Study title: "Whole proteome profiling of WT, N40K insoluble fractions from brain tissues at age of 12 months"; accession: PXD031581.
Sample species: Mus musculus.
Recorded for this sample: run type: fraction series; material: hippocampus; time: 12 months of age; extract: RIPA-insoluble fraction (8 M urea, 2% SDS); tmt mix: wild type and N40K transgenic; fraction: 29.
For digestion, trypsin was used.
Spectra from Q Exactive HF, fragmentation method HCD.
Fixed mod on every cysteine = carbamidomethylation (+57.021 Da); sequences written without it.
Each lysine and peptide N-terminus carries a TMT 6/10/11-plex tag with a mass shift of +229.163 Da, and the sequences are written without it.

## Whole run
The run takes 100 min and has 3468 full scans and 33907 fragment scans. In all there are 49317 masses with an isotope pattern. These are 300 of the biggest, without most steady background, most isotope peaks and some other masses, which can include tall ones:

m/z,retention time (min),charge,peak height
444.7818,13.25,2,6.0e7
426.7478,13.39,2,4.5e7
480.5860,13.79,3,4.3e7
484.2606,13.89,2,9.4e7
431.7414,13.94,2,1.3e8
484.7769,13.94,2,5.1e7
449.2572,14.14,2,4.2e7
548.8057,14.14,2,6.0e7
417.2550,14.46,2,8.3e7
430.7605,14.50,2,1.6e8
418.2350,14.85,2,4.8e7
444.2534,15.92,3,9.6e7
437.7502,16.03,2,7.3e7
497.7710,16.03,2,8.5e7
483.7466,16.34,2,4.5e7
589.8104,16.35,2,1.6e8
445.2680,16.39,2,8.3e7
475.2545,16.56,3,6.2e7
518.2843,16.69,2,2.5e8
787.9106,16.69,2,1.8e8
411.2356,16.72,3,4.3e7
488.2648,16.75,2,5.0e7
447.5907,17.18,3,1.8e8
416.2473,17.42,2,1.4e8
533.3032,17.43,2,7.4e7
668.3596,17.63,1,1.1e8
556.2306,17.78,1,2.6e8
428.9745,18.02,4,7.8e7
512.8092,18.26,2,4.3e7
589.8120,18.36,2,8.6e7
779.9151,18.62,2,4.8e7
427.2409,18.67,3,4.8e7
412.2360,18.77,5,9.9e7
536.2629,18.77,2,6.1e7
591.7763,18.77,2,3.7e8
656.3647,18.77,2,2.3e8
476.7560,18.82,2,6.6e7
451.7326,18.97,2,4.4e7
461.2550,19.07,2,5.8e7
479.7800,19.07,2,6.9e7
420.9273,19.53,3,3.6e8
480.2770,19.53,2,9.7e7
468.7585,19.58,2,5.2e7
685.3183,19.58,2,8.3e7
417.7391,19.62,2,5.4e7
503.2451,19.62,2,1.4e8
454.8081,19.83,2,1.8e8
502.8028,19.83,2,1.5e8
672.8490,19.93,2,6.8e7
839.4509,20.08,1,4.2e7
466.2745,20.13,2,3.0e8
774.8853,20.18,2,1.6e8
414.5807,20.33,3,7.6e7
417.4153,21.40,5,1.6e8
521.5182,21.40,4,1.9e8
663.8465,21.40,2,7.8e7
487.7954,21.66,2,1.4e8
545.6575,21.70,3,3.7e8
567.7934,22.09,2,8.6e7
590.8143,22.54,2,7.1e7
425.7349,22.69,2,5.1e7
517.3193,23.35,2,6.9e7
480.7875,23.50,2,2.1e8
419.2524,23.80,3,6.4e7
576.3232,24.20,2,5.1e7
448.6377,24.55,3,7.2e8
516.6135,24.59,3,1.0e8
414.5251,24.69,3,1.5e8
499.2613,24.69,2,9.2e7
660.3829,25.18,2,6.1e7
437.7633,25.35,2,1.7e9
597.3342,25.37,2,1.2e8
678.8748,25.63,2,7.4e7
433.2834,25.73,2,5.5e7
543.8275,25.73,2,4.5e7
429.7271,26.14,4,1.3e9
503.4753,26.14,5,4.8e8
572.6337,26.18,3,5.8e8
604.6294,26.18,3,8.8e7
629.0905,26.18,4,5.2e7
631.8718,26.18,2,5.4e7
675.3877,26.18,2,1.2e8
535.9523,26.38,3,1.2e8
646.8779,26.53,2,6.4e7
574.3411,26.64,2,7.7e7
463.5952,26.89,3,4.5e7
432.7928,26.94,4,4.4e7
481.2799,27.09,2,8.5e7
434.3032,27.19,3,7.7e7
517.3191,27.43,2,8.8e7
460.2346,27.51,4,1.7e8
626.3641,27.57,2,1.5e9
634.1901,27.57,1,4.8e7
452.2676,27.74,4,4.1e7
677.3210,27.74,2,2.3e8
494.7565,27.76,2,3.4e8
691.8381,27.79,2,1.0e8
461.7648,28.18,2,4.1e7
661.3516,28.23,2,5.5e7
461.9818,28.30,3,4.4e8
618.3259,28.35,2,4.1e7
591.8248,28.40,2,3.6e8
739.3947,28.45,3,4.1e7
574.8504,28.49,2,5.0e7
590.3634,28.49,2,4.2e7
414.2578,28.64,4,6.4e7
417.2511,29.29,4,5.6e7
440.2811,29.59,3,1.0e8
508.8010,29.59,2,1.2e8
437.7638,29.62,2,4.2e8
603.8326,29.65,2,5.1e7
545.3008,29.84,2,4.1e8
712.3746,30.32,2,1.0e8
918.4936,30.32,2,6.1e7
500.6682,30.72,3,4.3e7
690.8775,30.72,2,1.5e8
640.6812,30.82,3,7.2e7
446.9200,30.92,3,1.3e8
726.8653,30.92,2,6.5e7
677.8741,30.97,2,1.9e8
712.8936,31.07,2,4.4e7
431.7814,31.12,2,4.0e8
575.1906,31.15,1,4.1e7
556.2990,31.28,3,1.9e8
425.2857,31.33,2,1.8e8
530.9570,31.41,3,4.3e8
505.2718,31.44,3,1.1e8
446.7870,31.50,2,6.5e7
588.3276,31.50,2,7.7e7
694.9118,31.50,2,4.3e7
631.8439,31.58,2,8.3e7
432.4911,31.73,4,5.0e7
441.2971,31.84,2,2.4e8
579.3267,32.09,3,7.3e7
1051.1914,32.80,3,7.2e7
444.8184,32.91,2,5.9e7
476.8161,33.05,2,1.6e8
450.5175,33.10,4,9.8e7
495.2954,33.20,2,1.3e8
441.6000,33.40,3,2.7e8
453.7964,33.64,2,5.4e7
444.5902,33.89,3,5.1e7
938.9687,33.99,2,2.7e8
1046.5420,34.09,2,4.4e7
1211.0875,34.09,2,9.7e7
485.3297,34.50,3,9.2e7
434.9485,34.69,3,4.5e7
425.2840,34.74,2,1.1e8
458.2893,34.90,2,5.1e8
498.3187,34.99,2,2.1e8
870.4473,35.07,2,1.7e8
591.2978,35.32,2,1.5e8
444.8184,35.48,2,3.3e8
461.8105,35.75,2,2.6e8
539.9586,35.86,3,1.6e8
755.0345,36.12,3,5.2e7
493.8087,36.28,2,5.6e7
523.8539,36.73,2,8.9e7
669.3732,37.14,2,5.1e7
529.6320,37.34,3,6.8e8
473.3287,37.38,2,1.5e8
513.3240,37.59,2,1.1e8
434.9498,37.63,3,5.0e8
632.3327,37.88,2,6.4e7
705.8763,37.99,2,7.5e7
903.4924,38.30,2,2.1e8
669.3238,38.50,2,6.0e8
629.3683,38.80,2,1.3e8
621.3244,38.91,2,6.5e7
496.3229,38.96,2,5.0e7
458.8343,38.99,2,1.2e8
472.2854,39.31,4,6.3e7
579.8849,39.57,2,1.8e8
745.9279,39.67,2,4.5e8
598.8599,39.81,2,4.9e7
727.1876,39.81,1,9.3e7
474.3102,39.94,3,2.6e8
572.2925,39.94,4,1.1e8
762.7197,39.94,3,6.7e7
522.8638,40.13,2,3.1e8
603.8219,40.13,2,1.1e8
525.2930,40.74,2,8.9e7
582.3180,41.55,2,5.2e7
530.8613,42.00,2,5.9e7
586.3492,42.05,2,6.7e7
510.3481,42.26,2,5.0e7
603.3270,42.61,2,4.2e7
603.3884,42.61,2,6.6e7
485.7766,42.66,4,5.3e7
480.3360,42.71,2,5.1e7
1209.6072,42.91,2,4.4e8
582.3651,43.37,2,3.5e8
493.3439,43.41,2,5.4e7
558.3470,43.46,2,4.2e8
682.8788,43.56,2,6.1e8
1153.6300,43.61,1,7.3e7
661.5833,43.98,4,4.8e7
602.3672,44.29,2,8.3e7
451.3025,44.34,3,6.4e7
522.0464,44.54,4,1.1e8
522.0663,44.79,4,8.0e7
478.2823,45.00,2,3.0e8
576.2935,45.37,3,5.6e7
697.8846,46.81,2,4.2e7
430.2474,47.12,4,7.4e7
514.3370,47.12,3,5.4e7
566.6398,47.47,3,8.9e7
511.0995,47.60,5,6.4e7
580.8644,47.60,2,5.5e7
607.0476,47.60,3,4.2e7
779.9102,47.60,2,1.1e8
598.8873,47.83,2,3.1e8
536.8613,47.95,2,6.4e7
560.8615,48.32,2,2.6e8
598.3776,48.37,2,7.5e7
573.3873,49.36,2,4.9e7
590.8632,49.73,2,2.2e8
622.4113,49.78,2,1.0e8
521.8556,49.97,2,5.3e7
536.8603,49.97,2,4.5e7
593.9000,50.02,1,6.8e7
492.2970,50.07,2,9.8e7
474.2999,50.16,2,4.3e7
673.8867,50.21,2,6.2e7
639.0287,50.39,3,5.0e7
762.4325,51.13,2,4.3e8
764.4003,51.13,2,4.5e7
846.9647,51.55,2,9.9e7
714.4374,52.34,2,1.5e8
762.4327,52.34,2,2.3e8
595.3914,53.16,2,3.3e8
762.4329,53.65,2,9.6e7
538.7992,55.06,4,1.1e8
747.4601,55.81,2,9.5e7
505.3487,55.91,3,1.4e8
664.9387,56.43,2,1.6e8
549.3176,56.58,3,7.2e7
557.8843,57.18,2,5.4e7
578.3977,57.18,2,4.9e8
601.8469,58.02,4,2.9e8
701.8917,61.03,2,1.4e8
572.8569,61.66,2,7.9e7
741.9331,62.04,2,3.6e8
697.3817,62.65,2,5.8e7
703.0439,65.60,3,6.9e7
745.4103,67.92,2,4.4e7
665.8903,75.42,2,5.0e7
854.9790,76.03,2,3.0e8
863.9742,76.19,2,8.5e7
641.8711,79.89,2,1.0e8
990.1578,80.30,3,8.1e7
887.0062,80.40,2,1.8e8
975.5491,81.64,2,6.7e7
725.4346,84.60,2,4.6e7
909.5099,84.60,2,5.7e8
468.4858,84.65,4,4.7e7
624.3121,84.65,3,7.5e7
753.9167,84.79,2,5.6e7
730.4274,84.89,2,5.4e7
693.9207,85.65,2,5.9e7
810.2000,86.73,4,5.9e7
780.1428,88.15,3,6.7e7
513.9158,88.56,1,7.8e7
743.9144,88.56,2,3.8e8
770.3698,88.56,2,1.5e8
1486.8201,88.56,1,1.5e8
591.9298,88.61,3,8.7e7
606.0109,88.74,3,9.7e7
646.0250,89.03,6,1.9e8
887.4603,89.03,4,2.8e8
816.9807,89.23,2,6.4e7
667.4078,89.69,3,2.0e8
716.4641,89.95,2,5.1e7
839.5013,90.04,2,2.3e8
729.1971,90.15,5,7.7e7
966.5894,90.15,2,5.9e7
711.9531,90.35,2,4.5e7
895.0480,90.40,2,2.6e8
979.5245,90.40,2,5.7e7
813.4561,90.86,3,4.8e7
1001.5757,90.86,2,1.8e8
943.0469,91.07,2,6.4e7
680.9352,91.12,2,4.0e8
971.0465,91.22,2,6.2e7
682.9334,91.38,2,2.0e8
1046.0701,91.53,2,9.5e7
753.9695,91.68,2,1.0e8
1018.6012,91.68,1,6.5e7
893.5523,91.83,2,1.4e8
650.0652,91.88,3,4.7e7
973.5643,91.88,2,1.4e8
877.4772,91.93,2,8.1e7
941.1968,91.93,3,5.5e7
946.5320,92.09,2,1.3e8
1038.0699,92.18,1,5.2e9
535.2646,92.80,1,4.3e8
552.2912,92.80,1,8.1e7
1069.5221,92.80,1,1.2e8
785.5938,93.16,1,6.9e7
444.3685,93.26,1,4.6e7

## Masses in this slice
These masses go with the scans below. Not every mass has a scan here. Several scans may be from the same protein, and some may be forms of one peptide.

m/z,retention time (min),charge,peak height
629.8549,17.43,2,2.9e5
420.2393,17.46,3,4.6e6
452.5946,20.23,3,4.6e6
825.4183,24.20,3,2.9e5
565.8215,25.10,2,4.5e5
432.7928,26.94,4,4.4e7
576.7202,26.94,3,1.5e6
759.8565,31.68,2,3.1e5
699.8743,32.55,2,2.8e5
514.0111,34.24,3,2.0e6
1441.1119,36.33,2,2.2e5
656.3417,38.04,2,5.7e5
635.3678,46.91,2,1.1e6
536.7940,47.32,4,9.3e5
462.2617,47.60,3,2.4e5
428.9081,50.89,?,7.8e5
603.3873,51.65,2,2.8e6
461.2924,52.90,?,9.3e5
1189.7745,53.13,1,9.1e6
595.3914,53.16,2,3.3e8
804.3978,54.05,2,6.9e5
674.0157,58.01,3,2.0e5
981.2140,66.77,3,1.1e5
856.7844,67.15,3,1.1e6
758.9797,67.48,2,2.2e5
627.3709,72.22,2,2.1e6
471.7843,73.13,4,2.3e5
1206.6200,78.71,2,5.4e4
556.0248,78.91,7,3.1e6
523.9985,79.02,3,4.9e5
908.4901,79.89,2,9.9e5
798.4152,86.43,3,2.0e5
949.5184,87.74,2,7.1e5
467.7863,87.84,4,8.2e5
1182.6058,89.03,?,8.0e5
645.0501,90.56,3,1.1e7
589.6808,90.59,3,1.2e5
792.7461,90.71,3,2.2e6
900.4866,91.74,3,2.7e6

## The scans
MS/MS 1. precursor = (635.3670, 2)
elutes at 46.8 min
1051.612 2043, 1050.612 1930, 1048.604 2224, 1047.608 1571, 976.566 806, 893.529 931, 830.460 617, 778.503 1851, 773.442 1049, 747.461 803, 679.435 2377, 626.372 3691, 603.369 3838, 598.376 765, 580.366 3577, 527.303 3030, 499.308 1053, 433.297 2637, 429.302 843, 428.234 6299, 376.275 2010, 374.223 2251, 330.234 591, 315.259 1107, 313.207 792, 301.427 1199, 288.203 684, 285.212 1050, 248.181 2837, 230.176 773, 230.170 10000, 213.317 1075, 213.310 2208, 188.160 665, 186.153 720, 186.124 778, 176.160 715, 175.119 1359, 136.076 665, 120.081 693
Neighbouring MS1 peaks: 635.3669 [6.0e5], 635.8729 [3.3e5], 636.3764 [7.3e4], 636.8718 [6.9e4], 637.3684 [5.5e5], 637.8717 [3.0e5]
Matched peaks:
230.170 whole tag
428.234 b2-CH4SO
603.369 parent-CH4SO++
626.372 b4-CH4SO
580.366 y3
527.303 b3-CH4SO
433.297 y2
679.435 y4
376.275 y1
778.503 y5
773.442 b5-CH4SO
893.529 y6
120.081 immonium F
830.460 b6-CH4SO
Proposed peptides:
* M(ox)DVVFGK [almost certain, 99%]

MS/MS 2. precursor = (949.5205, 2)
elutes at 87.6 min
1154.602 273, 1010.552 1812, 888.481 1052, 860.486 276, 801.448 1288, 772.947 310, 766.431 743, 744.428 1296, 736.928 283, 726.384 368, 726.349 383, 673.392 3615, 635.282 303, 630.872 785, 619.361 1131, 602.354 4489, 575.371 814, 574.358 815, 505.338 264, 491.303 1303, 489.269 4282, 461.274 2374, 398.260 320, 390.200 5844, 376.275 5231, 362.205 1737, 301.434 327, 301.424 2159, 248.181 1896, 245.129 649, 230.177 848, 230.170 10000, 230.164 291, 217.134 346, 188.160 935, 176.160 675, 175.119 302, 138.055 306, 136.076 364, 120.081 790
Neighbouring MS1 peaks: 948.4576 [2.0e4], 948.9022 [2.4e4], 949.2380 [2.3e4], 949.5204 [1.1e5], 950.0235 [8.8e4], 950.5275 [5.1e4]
Matched peaks:
230.170 whole tag
390.200 b1
376.275 y1
602.354 b3
489.269 b2
673.392 b4
461.274 a2
1010.552 y6
362.205 a1
491.303 y2
744.428 b5
801.448 b6
619.361 y3
888.481 b7
574.358 a3
120.081 immonium F
766.431 y4
245.129 internal-PF
217.134 internal-PF-CO
635.282 internal-PFFQD
860.486 a7
1154.602 y8
Proposed peptides:
* CVLAAGSPFFQDK [almost certain, 99%]

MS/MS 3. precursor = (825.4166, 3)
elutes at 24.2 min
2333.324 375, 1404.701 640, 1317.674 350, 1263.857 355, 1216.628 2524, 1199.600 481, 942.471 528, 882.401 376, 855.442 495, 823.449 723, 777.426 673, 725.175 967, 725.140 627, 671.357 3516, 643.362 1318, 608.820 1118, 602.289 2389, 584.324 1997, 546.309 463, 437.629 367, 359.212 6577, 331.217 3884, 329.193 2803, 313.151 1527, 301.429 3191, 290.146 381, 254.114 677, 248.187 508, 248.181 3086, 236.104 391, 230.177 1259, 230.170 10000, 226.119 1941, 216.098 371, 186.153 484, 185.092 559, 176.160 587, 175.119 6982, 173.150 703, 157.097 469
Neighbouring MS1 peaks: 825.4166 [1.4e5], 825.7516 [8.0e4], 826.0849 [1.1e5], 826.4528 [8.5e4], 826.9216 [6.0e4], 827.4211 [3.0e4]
Matched peaks:
230.170 whole tag
175.119 y1
359.212 b1
331.217 a1
671.357 b4
1216.628 y8
602.289 y5
584.324 b3
226.119 internal-PQ
313.151 internal-PQS
643.362 a4
608.820 y8++
1404.701 y10
185.092 internal-SP
942.471 b7
855.442 b6
1199.600 y8-NH3
157.097 internal-SP-CO
290.146 y2
216.098 internal-QS
1317.674 y9
Proposed peptides:
* EPQSPSSQSTPCKPTNDR [almost certain, 99%]

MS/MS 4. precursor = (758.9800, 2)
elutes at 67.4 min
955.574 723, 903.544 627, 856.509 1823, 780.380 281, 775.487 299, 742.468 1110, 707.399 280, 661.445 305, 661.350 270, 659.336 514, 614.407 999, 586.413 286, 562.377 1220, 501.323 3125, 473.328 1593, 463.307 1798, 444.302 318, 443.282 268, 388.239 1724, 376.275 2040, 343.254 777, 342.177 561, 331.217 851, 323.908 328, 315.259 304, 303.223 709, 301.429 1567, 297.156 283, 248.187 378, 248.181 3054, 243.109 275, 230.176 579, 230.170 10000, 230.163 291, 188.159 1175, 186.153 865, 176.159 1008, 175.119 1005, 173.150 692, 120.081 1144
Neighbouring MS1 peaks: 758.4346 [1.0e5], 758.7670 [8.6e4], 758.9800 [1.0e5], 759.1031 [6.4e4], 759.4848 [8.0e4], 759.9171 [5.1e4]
Matched peaks:
230.170 whole tag
501.323 b3
376.275 y1
856.509 b6
463.307 y2
388.239 b2
473.328 a3
562.377 y3
742.468 b5
614.407 b4
331.217 b1
955.574 b7
303.223 a1
903.544 y6
342.177 internal-QNV
661.445 y4
775.487 y5
586.413 a4
243.109 internal-QN
Proposed peptides:
* TGLIQNVVSK [almost certain, 99%]

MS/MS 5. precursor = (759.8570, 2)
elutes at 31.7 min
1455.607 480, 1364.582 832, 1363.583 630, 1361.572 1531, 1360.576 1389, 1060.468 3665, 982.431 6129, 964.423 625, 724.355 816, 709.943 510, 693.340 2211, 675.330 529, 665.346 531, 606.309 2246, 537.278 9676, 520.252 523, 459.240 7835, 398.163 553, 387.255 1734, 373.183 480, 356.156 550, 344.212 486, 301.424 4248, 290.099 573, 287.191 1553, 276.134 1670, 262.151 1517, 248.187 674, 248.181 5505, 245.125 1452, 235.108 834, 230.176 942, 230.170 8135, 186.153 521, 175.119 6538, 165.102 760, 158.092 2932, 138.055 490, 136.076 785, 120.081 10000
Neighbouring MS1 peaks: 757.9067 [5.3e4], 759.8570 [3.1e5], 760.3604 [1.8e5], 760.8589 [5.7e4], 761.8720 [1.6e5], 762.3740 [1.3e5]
Matched peaks:
120.081 immonium F
537.278 y4
230.170 whole tag
459.240 b3
175.119 y1
982.431 b8
1060.468 y9
158.092 y1-NH3
606.309 b4
693.340 b5
276.134 internal-FQ
287.191 b1
262.151 y2
245.125 y2-NH3
235.108 internal-FS
964.423 b8-H2O
290.099 internal-SSD
665.346 a5
675.330 b5-H2O
520.252 y4-NH3
344.212 b2
373.183 y3-NH3
Proposed peptides:
* GGDFSSSDFQSR [almost certain, 99%]

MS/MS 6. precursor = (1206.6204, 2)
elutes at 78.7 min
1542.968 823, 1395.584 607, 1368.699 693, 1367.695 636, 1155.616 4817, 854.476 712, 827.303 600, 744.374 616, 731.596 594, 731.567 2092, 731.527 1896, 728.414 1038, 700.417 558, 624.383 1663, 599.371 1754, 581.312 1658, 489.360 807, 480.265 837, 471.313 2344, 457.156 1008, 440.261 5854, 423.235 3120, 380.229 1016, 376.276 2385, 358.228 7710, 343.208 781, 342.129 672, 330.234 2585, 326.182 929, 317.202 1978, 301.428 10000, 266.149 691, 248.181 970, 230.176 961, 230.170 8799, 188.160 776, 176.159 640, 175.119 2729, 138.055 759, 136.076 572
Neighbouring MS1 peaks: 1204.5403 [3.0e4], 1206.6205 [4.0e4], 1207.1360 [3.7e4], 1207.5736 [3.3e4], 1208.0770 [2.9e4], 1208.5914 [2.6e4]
Matched peaks:
230.170 whole tag
358.228 b1
440.261 y4
1155.616 y11
423.235 y4-NH3
175.119 y1
330.234 a1
471.313 b2
599.371 b3
624.383 y6
728.414 b4
326.182 y3-NH3
343.208 y3
854.476 y8
1368.699 y13 iso1
266.149 internal-PPA
1367.695 y13
700.417 a4
Proposed peptides:
* QLQEETSPDGIMTEALPPAR [almost certain, 99%]

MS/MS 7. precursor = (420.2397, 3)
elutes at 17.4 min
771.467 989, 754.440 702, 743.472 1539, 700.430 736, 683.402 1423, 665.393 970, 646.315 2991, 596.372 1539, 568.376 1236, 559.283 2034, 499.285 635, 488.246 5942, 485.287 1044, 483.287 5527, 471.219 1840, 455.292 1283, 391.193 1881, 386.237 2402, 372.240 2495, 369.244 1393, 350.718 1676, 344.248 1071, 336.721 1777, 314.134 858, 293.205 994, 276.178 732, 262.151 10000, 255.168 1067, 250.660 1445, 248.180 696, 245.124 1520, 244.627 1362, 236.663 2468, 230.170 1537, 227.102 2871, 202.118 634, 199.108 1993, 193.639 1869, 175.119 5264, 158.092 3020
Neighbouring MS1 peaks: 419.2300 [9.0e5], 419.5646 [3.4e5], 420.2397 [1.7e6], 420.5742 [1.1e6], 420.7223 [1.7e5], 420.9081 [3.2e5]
Matched peaks:
262.151 y2
488.246 y4
483.287 b2-NH3
175.119 y1
158.092 y1-NH3
646.315 y6
227.102 internal-PE
386.237 b5++
559.283 y5
199.108 internal-PE-CO
391.193 y3
193.639 b1++
471.219 y4-NH3
350.718 b4++
596.372 b3-NH3
743.472 a5
230.170 whole tag
245.124 y2-NH3
250.660 b2++
683.402 b4-NH3
244.627 y4++
771.467 b5
314.134 internal-PES
700.430 b4
754.440 b5-NH3
499.285 b7++
Proposed peptides:
* RNISAPESR [almost certain, 99%]

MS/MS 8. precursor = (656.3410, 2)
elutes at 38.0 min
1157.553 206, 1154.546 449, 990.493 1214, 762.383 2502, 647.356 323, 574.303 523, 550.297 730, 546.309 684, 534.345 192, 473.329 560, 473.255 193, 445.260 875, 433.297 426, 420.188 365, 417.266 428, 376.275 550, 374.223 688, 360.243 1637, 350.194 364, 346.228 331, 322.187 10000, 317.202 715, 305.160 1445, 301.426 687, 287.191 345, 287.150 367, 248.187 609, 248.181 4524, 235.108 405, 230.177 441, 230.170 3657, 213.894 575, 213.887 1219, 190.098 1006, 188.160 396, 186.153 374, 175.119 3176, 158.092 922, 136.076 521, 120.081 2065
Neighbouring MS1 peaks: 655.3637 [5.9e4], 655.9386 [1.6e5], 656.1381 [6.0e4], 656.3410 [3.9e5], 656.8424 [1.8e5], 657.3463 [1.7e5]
Matched peaks:
322.187 y2
230.170 whole tag
175.119 y1
762.383 b6
120.081 immonium F
305.160 y2-NH3
990.493 b8
158.092 y1-NH3
445.260 b3
550.297 y4
374.223 b2
546.309 b4
417.266 a3
420.188 y3-NH3
287.191 b1
346.228 a2
647.356 b5
Proposed peptides:
* GSATTDLDFR [almost certain, 99%]

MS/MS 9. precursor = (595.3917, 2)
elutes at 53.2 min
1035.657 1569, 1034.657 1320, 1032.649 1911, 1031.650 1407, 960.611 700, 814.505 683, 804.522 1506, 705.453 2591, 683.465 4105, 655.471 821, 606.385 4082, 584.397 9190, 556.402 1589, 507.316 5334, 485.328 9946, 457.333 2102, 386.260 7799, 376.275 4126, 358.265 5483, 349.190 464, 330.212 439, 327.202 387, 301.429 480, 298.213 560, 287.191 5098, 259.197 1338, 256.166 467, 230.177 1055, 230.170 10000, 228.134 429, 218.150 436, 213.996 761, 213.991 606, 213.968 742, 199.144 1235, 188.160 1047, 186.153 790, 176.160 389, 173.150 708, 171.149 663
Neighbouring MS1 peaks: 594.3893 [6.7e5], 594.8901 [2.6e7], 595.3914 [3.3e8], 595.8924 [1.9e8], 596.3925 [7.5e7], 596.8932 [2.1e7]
Matched peaks:
230.170 whole tag
485.328 b3
584.397 b4
386.260 b2
358.265 a2
507.316 y2
287.191 b1
376.275 y1
683.465 b5
606.385 y3
705.453 y4
457.333 a3
556.402 a4
804.522 y5
259.197 a1
199.144 internal-VV
655.471 a5
814.505 b6
171.149 internal-VV-CO
298.213 internal-VVV
Proposed peptides:
* GVVVVMK [almost certain, 99%]

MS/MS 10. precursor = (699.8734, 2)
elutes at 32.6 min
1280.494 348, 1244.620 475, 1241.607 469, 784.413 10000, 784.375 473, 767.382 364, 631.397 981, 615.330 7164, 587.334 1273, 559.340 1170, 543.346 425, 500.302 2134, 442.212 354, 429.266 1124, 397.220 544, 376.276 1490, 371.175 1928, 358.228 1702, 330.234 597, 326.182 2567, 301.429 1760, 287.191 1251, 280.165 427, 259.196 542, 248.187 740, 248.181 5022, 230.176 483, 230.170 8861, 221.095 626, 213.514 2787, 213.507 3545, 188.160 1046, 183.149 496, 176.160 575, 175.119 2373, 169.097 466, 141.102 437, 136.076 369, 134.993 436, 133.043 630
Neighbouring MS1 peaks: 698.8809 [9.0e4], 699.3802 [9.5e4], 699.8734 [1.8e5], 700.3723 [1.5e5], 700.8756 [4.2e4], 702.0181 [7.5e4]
Matched peaks:
784.413 y7
230.170 whole tag
615.330 b5
326.182 y3-NH3
175.119 y1
500.302 b4
371.175 internal-PLC
358.228 b2
587.334 a5
287.191 b1
429.266 b3
133.043 immonium C(cam)
330.234 a2
397.220 y4-NH3
259.196 a1
169.097 internal-AP
141.102 internal-AP-CO
767.382 y7-NH3
442.212 internal-PLCA
Proposed peptides:
* GAAADPLCAPAR [almost certain, 99%]

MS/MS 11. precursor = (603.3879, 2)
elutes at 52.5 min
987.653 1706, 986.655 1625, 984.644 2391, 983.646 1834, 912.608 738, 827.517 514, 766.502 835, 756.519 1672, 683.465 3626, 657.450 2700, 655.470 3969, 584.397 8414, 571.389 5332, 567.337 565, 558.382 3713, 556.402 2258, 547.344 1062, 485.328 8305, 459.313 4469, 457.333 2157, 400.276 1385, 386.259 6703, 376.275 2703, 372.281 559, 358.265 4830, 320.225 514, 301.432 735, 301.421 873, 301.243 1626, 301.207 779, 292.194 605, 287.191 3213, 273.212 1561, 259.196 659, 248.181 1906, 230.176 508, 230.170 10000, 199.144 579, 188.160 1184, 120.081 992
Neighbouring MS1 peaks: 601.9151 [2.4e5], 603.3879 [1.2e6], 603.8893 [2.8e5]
Relative to scan 9, the neutral mass is about 15.99 Da heavier. Shared peaks include that scan's b1, b2, b3, b4, b5 and y1.
Matched peaks:
230.170 whole tag
584.397 b4
485.328 b3
386.259 b2
571.389 parent-CH4SO++
358.265 a2
459.313 y2-CH4SO
655.470 a5
558.382 y3-CH4SO
683.465 b5
287.191 b1
376.275 y1
657.450 y4-CH4SO
556.402 a4
457.333 a3
756.519 y5-CH4SO
766.502 b6-CH4SO
259.196 a1
199.144 internal-VV
Proposed peptides:
* GVVVVM(ox)K [almost certain, 99%]

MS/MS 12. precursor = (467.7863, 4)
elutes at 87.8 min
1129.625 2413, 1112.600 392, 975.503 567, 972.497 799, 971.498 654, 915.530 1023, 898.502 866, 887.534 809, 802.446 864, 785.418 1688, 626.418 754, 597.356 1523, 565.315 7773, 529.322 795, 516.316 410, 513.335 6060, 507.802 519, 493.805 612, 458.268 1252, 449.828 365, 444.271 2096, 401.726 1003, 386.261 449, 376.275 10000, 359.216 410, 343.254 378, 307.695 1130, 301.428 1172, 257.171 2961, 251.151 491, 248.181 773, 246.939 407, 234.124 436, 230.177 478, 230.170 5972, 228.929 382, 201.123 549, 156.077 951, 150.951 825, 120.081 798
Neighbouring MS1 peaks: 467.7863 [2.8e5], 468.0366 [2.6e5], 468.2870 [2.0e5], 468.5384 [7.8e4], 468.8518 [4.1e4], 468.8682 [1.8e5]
Matched peaks:
376.275 y1
565.315 b8++
513.335 y2
230.170 whole tag
257.171 y2++
1129.625 b8
785.418 b5-NH3
597.356 b3-NH3
458.268 b6++
307.695 b3++
915.530 b6
401.726 b5++
898.502 b6-NH3
802.446 b5
887.534 a6
626.418 y3
507.802 b7++
251.151 internal-LH
1112.600 b8-NH3
343.254 b1
Proposed peptides:
* LRDMGIVDILHK [almost certain, 99%]

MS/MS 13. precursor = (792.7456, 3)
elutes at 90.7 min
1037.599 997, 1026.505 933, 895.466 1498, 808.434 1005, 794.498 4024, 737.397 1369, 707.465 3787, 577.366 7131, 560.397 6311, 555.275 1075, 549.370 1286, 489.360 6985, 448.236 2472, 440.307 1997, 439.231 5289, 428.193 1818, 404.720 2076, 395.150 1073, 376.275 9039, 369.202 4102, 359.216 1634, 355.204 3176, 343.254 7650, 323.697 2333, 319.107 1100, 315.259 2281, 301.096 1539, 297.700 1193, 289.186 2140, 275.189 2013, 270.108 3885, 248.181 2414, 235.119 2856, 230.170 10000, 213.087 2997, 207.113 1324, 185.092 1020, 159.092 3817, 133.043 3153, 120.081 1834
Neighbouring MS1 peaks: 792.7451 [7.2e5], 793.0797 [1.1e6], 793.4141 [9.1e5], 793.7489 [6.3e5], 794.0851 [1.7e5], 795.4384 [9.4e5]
Matched peaks:
230.170 whole tag
376.275 y1
343.254 b1
577.366 b3
489.360 y2
560.397 y3
439.231 b6-H2O++
369.202 b4++
794.498 y5
270.108 internal-PDG
159.092 immonium W
707.465 y4
133.043 immonium C(cam)
213.087 internal-PD
235.119 internal-PH
448.236 b6++
315.259 a1
289.186 b3++
404.720 b5++
440.307 b2
120.081 immonium F
301.096 internal-CAS-H2O
895.466 b6
737.397 b4
549.370 a3
319.107 internal-CAS
555.275 b8-H2O++
395.150 internal-PHC
185.092 internal-PD-CO
808.434 b5
1037.599 y7
1026.505 b7
Proposed peptides:
* LPHCASMTPDGWSFALK [almost certain, 99%]

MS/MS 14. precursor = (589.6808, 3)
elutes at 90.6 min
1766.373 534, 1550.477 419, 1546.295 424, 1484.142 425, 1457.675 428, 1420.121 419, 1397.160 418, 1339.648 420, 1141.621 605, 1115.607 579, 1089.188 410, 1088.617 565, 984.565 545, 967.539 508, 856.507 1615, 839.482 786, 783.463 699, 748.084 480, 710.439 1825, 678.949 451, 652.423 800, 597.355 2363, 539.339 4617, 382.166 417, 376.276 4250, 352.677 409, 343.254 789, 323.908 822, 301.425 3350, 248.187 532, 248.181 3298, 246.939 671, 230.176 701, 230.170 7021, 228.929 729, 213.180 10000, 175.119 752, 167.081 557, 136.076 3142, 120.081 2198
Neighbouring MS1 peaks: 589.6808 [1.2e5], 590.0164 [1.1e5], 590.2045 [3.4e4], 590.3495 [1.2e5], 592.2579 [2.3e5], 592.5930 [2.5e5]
Matched peaks:
230.170 whole tag
539.339 y2
376.276 y1
136.076 immonium Y
597.355 b3-NH3
710.439 b4-NH3
856.507 b5
652.423 y3
343.254 b1
839.482 b5-NH3
783.463 y4
1115.607 b7
984.565 b6
967.539 b6-NH3
Proposed peptides:
* LRDLEQMLYK [almost certain, 99%]

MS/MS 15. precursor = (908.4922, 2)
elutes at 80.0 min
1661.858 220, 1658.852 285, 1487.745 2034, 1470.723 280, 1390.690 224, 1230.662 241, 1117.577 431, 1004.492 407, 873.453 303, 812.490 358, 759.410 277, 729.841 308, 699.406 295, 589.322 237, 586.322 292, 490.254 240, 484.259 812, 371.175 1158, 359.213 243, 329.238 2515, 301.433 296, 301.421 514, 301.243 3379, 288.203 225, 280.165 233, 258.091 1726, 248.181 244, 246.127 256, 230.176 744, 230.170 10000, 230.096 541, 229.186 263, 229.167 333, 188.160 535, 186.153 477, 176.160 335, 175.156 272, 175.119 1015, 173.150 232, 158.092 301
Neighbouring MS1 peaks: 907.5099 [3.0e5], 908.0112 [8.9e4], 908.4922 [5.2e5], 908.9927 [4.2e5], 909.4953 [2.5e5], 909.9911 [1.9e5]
Matched peaks:
230.170 whole tag
301.243 a1
329.238 b1
1487.745 y12
371.175 internal-PCI
175.119 y1
484.259 internal-PCIL
1117.577 y9
1004.492 y8
812.490 b5
873.453 y7
158.092 y1-NH3
699.406 b4
586.322 b3
1470.723 y12-NH3
759.410 y6
1230.662 y10
288.203 y2
1390.690 y11
Proposed peptides:
* VPCILMNNTQQLR [almost certain, 99%]

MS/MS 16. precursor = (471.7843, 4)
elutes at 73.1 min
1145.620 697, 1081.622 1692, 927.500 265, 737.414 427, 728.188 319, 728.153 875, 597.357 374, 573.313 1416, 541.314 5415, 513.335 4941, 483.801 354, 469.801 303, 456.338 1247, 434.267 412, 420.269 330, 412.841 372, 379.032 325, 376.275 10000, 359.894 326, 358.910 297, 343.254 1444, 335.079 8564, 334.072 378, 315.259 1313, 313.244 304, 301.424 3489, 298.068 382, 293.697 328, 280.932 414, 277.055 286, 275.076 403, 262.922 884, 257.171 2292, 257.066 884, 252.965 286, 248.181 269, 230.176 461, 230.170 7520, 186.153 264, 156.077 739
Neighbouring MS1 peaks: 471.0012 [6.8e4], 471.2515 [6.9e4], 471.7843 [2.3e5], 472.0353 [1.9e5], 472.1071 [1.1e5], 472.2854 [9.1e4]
Compared with scan 12, this peptide measures about 15.99 Da heavier. Shared peaks include scan 12's b1, y1, y2 and y2++. Shifted by that mass, divided by the ion's charge: scan 12's b8 to 1145.620, b8++ to 573.313.
Matched peaks:
376.275 y1
230.170 whole tag
513.335 y2
257.171 y2++
1081.622 b8-CH4SO
343.254 b1
573.313 b8++
315.259 a1
1145.620 b8
597.357 b3-NH3
Proposed peptides:
* LRDM(ox)GIVDILHK [highly likely, 90%]

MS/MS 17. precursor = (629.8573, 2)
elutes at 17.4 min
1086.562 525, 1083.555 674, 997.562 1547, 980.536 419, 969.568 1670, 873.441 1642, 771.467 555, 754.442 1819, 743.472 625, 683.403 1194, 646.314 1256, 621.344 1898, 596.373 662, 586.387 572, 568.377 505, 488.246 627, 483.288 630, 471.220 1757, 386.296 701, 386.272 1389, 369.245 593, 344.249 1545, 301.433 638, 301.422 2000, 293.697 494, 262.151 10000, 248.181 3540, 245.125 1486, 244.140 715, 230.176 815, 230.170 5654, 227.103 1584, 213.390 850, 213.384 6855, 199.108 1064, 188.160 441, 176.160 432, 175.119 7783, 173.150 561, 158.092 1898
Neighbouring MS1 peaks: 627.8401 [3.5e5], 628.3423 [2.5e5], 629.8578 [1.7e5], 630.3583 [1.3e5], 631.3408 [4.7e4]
The same neutral mass as scan 7, at another charge and at about the same time. Recurring here: scan 7's b5, y1, y2, y4 and y6.
Matched peaks:
262.151 y2
175.119 y1
230.170 whole tag
158.092 y1-NH3
621.344 parent-NH3++
754.442 b5-NH3
471.220 y4-NH3
969.568 a7
873.441 y8
227.103 internal-PE
997.562 b7
245.125 y2-NH3
386.272 b1
646.314 y6
683.403 b4-NH3
199.108 internal-PE-CO
244.140 y2-H2O
596.373 b3-NH3
483.288 b2-NH3
488.246 y4
743.472 a5
771.467 b5
980.536 b7-NH3
Proposed peptides:
* RNISAPESR [almost certain, 99%]

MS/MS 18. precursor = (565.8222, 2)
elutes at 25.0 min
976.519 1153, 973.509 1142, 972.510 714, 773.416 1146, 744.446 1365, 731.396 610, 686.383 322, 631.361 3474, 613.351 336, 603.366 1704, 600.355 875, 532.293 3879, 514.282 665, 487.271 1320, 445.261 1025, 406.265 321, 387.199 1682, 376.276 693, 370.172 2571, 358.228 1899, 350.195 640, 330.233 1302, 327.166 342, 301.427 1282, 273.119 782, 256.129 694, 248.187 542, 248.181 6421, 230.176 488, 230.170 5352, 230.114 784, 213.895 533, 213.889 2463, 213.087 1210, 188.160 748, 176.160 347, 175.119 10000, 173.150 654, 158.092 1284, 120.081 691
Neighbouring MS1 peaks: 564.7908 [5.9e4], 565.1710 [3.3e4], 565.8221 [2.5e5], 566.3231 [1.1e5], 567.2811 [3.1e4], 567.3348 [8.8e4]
Matched peaks:
175.119 y1
230.170 whole tag
532.293 b3
631.361 b4
370.172 y3-NH3
358.228 b1
603.366 a4
387.199 y3
744.446 b5
330.233 a1
158.092 y1-NH3
213.087 internal-PD
773.416 y7
445.261 b2
273.119 y2-NH3
514.282 b3-H2O
613.351 b4-H2O
686.383 y6
Proposed peptides:
* QSSVIPDR [almost certain, 99%]

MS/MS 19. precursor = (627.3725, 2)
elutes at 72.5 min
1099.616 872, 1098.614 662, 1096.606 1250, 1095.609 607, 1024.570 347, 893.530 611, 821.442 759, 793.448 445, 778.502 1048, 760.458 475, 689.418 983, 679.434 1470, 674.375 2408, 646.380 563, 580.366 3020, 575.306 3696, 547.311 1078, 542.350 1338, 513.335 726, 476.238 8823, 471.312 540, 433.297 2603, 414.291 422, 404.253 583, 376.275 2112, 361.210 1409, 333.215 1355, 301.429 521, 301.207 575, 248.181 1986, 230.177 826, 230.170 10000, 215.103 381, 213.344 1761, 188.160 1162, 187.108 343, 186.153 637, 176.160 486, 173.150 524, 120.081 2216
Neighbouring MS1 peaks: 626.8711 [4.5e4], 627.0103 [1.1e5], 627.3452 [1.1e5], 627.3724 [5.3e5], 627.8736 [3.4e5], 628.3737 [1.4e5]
Compared with scan 1, this peptide measures about 15.99 Da lighter. The peaks in common include that scan's y1, y2, y3, y4, y5 and y6.
Matched peaks:
230.170 whole tag
476.238 b2
575.306 b3
580.366 y3
433.297 y2
674.375 b4
120.081 immonium F
376.275 y1
679.434 y4
361.210 b1
333.215 a1
547.311 a3
778.502 y5
821.442 b5
893.530 y6
646.380 a4
793.448 a5
215.103 internal-DV
187.108 internal-DV-CO
Proposed peptides:
* MDVVFGK [almost certain, 99%]

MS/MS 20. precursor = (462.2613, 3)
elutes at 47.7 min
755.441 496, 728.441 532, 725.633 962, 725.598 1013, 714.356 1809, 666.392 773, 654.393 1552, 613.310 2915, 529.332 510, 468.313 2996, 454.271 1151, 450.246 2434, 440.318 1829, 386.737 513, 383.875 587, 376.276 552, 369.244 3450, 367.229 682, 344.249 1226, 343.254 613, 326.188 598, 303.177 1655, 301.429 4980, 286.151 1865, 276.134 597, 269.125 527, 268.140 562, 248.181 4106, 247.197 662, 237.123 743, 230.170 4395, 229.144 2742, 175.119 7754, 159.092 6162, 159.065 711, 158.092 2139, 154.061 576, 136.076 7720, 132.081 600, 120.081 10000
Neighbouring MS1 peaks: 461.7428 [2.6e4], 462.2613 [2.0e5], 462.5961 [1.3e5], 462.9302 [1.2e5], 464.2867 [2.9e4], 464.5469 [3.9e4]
Matched peaks:
120.081 immonium F
175.119 y1
136.076 immonium Y
159.092 immonium W
230.170 whole tag
468.313 b2-NH3
613.310 y4
450.246 y3
158.092 y1-NH3
286.151 y2-NH3
714.356 y5
303.177 y2
654.393 b3-NH3
276.134 internal-FQ
386.737 b4++
755.441 b4-NH3
Proposed peptides:
* RVWTYFQR [almost certain, 99%]

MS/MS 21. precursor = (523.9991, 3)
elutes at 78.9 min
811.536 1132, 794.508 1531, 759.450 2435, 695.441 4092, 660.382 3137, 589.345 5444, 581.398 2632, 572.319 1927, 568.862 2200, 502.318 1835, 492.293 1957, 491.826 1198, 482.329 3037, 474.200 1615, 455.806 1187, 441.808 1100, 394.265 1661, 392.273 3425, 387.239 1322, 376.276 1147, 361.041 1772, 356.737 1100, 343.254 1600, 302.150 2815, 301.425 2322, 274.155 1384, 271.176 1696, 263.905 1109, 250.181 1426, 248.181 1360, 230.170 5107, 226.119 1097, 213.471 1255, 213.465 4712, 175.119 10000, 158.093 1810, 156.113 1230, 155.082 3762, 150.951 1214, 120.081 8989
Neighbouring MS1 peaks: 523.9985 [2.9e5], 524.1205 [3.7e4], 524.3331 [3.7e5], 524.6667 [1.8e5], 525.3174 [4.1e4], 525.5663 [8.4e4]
Matched peaks:
175.119 y1
120.081 immonium F
589.345 y5
230.170 whole tag
695.441 b4-NH3
155.082 internal-PG
660.382 y6
482.329 b2-NH3
302.150 internal-PGF
581.398 b3-NH3
759.450 y7
492.293 y4
572.319 y5-NH3
158.093 y1-NH3
271.176 y2-NH3
343.254 b1
794.508 b5-NH3
250.181 b2++
455.806 b6++
811.536 b5
356.737 b4++
226.119 internal-APG
Proposed peptides:
* IRVNVVAPGFIR [almost certain, 99%]

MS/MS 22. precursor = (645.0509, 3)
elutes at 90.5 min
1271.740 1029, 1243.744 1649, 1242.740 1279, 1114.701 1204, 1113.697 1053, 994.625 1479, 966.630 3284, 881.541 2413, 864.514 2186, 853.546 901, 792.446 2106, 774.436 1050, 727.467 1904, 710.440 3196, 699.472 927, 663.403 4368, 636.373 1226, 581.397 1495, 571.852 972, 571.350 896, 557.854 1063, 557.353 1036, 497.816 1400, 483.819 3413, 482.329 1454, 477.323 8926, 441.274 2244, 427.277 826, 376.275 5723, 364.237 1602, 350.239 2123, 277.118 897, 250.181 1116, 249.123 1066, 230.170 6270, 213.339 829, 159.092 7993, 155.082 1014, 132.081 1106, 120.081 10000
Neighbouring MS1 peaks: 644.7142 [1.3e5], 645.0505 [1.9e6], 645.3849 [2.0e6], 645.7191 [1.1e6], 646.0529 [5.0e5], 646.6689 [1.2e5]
Matched peaks:
120.081 immonium F
477.323 y2
159.092 immonium W
230.170 whole tag
376.275 y1
663.403 y3
966.630 a7
710.440 b4-NH3
881.541 b6
441.274 b6++
864.514 b6-NH3
792.446 y4
727.467 b4
364.237 b4++
581.397 b3-NH3
994.625 b7
482.329 b2-NH3
497.816 b7++
250.181 b2++
249.123 internal-FE-CO
774.436 y4-H2O
155.082 internal-PG
571.852 b8++ iso1
699.472 a4
853.546 a6
277.118 internal-FE
571.350 b8++
Proposed peptides:
* IRVEPGLFEWTK [almost certain, 99%]

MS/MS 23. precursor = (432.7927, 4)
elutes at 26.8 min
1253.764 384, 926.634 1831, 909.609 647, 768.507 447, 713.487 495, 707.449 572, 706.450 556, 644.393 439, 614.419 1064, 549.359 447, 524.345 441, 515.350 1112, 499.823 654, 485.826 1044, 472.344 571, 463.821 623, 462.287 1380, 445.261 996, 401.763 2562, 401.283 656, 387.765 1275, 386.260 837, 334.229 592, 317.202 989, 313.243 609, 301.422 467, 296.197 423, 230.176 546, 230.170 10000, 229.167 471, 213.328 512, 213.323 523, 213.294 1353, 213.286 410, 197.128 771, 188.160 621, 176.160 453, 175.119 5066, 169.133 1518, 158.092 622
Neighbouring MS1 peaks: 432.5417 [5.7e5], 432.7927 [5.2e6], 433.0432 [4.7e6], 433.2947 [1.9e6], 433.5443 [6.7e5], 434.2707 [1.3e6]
Matched peaks:
230.170 whole tag
175.119 y1
401.763 b3++
926.634 y6
515.350 y2-NH3
614.419 y3-NH3
445.261 b2
317.202 b1
499.823 b5++
909.609 y6-NH3
463.821 y6++
158.092 y1-NH3
713.487 y4-NH3
549.359 b6++
296.197 internal-PVV
Proposed peptides:
* SQKPVVVKR [almost certain, 99%]

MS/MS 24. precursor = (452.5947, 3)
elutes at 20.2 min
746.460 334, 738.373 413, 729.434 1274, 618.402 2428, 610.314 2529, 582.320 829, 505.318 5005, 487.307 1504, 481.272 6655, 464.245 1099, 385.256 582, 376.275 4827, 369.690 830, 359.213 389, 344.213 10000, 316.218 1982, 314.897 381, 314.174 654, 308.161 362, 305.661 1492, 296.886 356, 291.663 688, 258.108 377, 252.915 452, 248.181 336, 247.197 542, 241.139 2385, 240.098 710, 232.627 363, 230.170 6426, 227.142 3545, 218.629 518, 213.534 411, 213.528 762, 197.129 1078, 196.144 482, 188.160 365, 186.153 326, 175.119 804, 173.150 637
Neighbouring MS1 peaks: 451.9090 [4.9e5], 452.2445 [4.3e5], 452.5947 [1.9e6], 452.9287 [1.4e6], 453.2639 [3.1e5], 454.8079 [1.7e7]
Matched peaks:
344.213 b1
481.272 b2
230.170 whole tag
505.318 y2
376.275 y1
610.314 b3
618.402 y3
241.139 b2++
316.218 a1
487.307 y2-H2O
305.661 b3++
729.434 y4-NH3
464.245 b2-NH3
369.690 b4++
582.320 a3
240.098 internal-EQ-H2O
738.373 b4
258.108 internal-EQ
232.627 b2-NH3++
746.460 y4
Proposed peptides:
* NHEQLEK [almost certain, 99%]

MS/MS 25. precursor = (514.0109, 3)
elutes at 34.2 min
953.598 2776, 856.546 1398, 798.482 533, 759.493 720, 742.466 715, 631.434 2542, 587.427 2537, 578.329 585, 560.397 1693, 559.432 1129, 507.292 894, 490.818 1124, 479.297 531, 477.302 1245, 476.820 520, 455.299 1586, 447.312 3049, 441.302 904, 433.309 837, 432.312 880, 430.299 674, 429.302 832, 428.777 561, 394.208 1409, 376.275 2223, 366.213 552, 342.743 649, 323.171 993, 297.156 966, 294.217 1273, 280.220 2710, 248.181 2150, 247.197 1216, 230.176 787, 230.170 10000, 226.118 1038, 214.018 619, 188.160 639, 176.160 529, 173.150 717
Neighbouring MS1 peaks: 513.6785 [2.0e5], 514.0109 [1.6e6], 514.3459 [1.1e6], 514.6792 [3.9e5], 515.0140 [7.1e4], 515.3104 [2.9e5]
Matched peaks:
230.170 whole tag
447.312 y2
953.598 y7
631.434 y4
587.427 b1
376.275 y1
560.397 y3
455.299 b4++
394.208 internal-PPQA
856.546 y6
294.217 b1++
477.302 y7++
559.432 a1
490.818 b5++
226.118 internal-PQ
323.171 internal-PPQ
297.156 internal-PQA
507.292 internal-PPQAL
429.302 y2-H2O
759.493 y5
742.466 y5-NH3
342.743 b2++
578.329 internal-PPQALA
428.777 y6++
Proposed peptides:
* KPPQALAK [almost certain, 99%]

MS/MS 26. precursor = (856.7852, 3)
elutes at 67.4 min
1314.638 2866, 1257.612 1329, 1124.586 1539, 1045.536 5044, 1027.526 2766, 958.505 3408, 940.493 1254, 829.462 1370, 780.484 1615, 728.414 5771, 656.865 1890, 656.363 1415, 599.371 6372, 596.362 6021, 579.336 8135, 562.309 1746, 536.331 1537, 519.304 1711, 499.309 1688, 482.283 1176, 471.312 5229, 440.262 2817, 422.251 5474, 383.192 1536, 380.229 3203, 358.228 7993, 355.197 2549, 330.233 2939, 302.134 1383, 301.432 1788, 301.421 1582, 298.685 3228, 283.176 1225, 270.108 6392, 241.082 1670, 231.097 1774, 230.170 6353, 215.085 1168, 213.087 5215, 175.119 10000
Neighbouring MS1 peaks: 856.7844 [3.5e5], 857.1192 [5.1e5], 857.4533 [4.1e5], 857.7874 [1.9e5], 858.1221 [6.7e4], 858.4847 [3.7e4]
Compared with scan 6, this peptide measures about 156.11 Da heavier. Shared peaks include that scan's b1, b2, b3, b4 and y1. Shifted by that mass: that scan's y3 to 499.309 (y4 here), y4 to 596.362 (y5 here), y6 to 780.484 (y7 here).
Matched peaks:
175.119 y1
579.336 y5-NH3
358.228 b1
270.108 internal-PDG
599.371 b3
230.170 whole tag
596.362 y5
728.414 b4
422.251 internal-PPAR
471.312 b2
213.087 internal-PD
1045.536 b7
958.505 b6
298.685 y5++
330.233 a1
1314.638 b10
1027.526 b7-H2O
656.865 y12++ iso1
231.097 internal-ET
562.309 y10-H2O++
499.309 y4
780.484 y7
1124.586 b8-H2O
383.192 internal-PDGI
656.363 y12++
302.134 internal-TEA
1257.612 b9
940.493 b6-H2O
482.283 y4-NH3
Proposed peptides:
* QLQEETSPDGIMTEALPPARR [almost certain, 98%]

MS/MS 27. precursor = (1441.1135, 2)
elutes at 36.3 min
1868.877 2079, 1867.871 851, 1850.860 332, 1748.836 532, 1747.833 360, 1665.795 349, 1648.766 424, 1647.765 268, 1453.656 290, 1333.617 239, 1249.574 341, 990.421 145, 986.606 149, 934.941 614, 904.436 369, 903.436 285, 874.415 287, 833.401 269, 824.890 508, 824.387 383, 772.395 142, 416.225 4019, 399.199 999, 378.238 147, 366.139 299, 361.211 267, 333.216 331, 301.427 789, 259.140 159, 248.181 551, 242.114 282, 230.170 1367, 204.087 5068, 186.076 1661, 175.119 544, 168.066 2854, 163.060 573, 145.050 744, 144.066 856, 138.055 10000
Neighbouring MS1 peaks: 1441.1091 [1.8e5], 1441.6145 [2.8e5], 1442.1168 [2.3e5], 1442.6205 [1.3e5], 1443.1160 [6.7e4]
Matched peaks: -
Proposed peptides: none found

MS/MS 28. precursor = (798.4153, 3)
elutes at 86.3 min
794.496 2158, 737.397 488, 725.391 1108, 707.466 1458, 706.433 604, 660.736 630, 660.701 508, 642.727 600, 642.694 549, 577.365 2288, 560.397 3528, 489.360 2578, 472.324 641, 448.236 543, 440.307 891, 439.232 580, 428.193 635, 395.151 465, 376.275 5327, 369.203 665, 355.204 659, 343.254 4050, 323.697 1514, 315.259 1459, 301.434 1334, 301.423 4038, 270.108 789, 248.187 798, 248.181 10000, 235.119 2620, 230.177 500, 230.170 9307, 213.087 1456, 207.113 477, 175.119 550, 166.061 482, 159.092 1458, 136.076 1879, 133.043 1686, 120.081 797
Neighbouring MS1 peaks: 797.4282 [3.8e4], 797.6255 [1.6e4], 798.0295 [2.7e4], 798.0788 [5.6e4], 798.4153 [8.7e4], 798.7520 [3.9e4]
Matched peaks:
230.170 whole tag
376.275 y1
343.254 b1
560.397 y3
235.119 internal-PH
489.360 y2
577.365 b3
794.496 y5
133.043 immonium C(cam)
315.259 a1
159.092 immonium W
707.466 y4
213.087 internal-PD
440.307 b2
120.081 immonium F
270.108 internal-PDG
369.203 b4++
439.232 b6-H2O++
448.236 b6++
737.397 b4
395.151 internal-PHC
Proposed peptides:
* LPHCASM(ox)TPDGWSFALK at M+1 [more likely than not, 80%]
* LPHCASMTP(ox)DGWSFALK at M+1 [less likely, 10%]
* LPHCASMTPDGW(ox)SFALK at M+1 [less likely, 10%]
Same sequence; the site is what is uncertain.

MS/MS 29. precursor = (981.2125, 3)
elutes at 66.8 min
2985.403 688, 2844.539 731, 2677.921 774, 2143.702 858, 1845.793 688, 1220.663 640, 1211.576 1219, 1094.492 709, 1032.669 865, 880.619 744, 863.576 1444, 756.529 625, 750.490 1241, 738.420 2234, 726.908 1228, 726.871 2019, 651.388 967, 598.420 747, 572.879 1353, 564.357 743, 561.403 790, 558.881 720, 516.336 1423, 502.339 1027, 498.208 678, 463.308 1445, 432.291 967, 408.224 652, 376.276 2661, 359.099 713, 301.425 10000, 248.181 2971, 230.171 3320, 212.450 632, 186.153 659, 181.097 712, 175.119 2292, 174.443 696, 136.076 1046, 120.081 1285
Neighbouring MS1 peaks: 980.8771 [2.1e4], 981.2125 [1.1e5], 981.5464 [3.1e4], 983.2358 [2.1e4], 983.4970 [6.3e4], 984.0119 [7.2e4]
Matched peaks:
230.171 whole tag
376.276 y1
738.420 y5
463.308 y2
863.576 b3
516.336 b5++
572.879 b6++
750.490 b2
136.076 immonium Y
432.291 b3++
651.388 y4
564.357 y3
Proposed peptides:
* KYLPAITSTPTVNENDSSTSK at M+1 [more likely than not, 70%]
* KYLPAITSTPTVN(deam)ENDSSTSK [less likely, 10%]
* KYLPAITSTPTVNEN(deam)DSSTSK [less likely, 10%]
A deamidated peptide is hard to tell from a heavier isotope of the unmodified one.

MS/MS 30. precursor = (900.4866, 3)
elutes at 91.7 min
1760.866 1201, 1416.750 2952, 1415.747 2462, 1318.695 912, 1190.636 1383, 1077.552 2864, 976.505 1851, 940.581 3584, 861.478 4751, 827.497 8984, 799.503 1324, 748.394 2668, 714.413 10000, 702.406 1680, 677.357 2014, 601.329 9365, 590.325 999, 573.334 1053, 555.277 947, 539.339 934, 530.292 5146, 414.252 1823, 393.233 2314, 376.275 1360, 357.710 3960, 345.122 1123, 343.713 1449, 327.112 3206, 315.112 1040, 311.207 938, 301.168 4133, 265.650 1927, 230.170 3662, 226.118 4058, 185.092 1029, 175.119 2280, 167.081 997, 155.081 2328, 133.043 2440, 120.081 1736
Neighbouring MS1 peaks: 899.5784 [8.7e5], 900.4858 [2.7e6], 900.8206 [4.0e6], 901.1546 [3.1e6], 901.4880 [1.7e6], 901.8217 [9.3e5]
Matched peaks:
714.413 b4
601.329 b3
827.497 b5
530.292 b2
861.478 y9
301.168 b3++
226.118 internal-PGA
357.710 b4++
230.170 whole tag
940.581 b6
327.112 internal-PSC-H2O
1416.750 y15 iso1
1077.552 y11
748.394 y8
1415.747 y15
133.043 immonium C(cam)
155.081 internal-PG
393.233 b1
175.119 y1
677.357 y7
265.650 b2++
976.505 y10
414.252 b5++
1190.636 y12
799.503 a5
345.122 internal-PSC
573.334 a3
315.112 internal-CPG
185.092 internal-PS
590.325 y6
167.081 internal-PS-H2O
555.277 internal-PGALTD
1318.695 y14
Proposed peptides:
* YHALLIPSCPGALTDLASSGSLAR [almost certain, 99%]

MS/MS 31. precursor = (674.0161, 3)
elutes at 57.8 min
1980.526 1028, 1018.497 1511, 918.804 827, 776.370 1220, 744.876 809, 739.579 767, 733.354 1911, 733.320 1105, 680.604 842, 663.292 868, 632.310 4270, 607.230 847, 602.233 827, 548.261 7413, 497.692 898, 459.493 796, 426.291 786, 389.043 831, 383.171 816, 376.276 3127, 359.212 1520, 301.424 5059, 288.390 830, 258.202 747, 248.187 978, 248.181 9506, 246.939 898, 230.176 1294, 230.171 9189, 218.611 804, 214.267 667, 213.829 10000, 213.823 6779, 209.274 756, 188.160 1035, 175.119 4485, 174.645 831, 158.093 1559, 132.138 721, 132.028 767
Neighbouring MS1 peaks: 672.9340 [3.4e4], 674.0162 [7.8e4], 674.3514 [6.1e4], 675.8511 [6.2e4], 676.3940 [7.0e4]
Matched peaks:
230.171 whole tag
548.261 y5
175.119 y1
632.310 b4
733.354 b5
158.093 y1-NH3
359.212 b1
1018.497 y9
776.370 y7
663.292 y6
Proposed peptides:
* ESADTLRLELDGGQMR [almost certain, 99%]

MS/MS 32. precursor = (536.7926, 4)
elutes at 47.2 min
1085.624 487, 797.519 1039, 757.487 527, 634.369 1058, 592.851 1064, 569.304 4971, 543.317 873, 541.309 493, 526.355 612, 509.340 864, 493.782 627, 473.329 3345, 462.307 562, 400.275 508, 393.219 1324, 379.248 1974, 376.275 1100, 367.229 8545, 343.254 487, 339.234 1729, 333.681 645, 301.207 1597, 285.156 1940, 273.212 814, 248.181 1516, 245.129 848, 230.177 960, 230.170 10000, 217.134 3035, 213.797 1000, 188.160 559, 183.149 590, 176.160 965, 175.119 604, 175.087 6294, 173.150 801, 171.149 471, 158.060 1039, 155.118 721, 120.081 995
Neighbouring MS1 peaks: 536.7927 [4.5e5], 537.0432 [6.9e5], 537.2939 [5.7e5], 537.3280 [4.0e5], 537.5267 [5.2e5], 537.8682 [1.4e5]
Matched peaks:
230.170 whole tag
367.229 b1
569.304 b2
473.329 y2
217.134 internal-PF-CO
379.248 y5++
285.156 b2++
339.234 a1
376.275 y1
592.851 y9++
120.081 immonium F
543.317 y8++
245.129 internal-PF
333.681 b3++
493.782 y7++
757.487 y5
541.309 a2
1085.624 y8
Proposed peptides:
* HW(ox)PFM(ox)VVNDAGRPK [more likely than not, 70%]

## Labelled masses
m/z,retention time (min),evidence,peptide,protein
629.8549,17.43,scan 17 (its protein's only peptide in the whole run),RNISAPESR,Mrpl44 (rests on one peptide)
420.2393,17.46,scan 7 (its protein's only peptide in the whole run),RNISAPESR,Mrpl44 (rests on one peptide)
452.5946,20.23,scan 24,NHEQLEK,Pcm1
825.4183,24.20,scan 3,EPQSPSSQSTPCKPTNDR,Afg2a
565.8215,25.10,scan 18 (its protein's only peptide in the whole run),QSSVIPDR,Pnpo (rests on one peptide)
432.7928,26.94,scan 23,SQKPVVVKR,Rpl28
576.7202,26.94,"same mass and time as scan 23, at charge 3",SQKPVVVKR,Rpl28
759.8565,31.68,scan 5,GGDFSSSDFQSR,Rbm6
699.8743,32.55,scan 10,GAAADPLCAPAR,Nrxn2
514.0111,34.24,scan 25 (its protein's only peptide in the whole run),KPPQALAK,Rtkn (rests on one peptide)
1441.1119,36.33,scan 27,unassigned,-
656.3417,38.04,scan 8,GSATTDLDFR,Rbm6
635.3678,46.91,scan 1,M(ox)DVVFGK,Ubash3b
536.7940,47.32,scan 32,HW(ox)PFM(ox)VVNDAGRPK (uncertain),"Hspa8, if the peptide is right"
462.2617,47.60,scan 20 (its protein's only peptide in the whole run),RVWTYFQR,Enpp2 (rests on one peptide)
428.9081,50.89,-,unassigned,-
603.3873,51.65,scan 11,GVVVVM(ox)K,Rpl28
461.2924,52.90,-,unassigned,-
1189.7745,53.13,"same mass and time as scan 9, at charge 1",GVVVVMK,Rpl28
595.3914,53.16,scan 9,GVVVVMK,Rpl28
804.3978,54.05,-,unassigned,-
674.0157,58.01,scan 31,ESADTLRLELDGGQMR,Nrxn2
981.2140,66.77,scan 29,KYLPAITSTPTVNENDSSTSK at M+1 (uncertain),Pcm1
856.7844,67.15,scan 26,QLQEETSPDGIMTEALPPARR,Ndufb9
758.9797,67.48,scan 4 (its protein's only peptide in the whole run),TGLIQNVVSK,Slc22a23 (rests on one peptide)
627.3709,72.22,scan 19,MDVVFGK,Ubash3b
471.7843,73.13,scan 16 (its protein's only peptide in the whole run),LRDM(ox)GIVDILHK,Armc8 (rests on one peptide)
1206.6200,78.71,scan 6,QLQEETSPDGIMTEALPPAR,Ndufb9
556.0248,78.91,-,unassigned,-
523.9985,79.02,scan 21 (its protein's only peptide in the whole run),IRVNVVAPGFIR,Cbr4 (rests on one peptide)
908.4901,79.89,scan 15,VPCILMNNTQQLR,Unc13a
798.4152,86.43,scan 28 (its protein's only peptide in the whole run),LPHCASM(ox)TPDGWSFALK at M+1 (site uncertain),Tjp1 (rests on one peptide)
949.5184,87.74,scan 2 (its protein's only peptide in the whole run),CVLAAGSPFFQDK,Zbtb45 (or a close relative) (rests on one peptide)
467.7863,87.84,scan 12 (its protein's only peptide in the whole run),LRDMGIVDILHK,Armc8 (rests on one peptide)
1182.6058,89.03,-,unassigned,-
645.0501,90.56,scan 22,IRVEPGLFEWTK,Ubash3b
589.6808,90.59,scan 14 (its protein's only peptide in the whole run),LRDLEQMLYK,Ccdc77 (rests on one peptide)
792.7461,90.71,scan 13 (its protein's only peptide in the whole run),LPHCASMTPDGWSFALK,Tjp1 (rests on one peptide)
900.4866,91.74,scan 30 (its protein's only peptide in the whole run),YHALLIPSCPGALTDLASSGSLAR,Gatd1 (rests on one peptide)

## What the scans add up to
- Scans 1, 19 and 22: 2 peptides of Ubiquitin-associated and SH3 domain-containing protein B (Ubash3b, Q8BGG7). These scans cover residues 384-390 and 482-493 of its 638 residues.
- Scans 5 and 8: 2 peptides of RNA binding motif protein 6 (Rbm6, S4R1W5). These scans cover residues 97-108 and 239-248 of its 1118 residues.
- Scans 6 and 26: 2 peptides of NADH dehydrogenase [ubiquinone] 1 beta subcomplex subunit 9 (Ndufb9, Q9CQJ8). These scans cover residues 139-159 of its 179 residues.
- Scans 9, 11 and 23: 2 peptides of Large ribosomal subunit protein eL28 (Rpl28, P41105). These scans cover residues 59-65 and 120-128 of its 137 residues.
- Scans 10 and 31: 2 peptides of Neurexin-2 (Nrxn2, E9Q7X7). These scans cover residues 199-210 and 776-791 of its 1710 residues.
- Scans 24 and 29: 2 peptides of Pericentriolar material 1 protein (Pcm1, Q9R0L6). These scans cover residues 785-805 and 1348-1354 of its 2025 residues.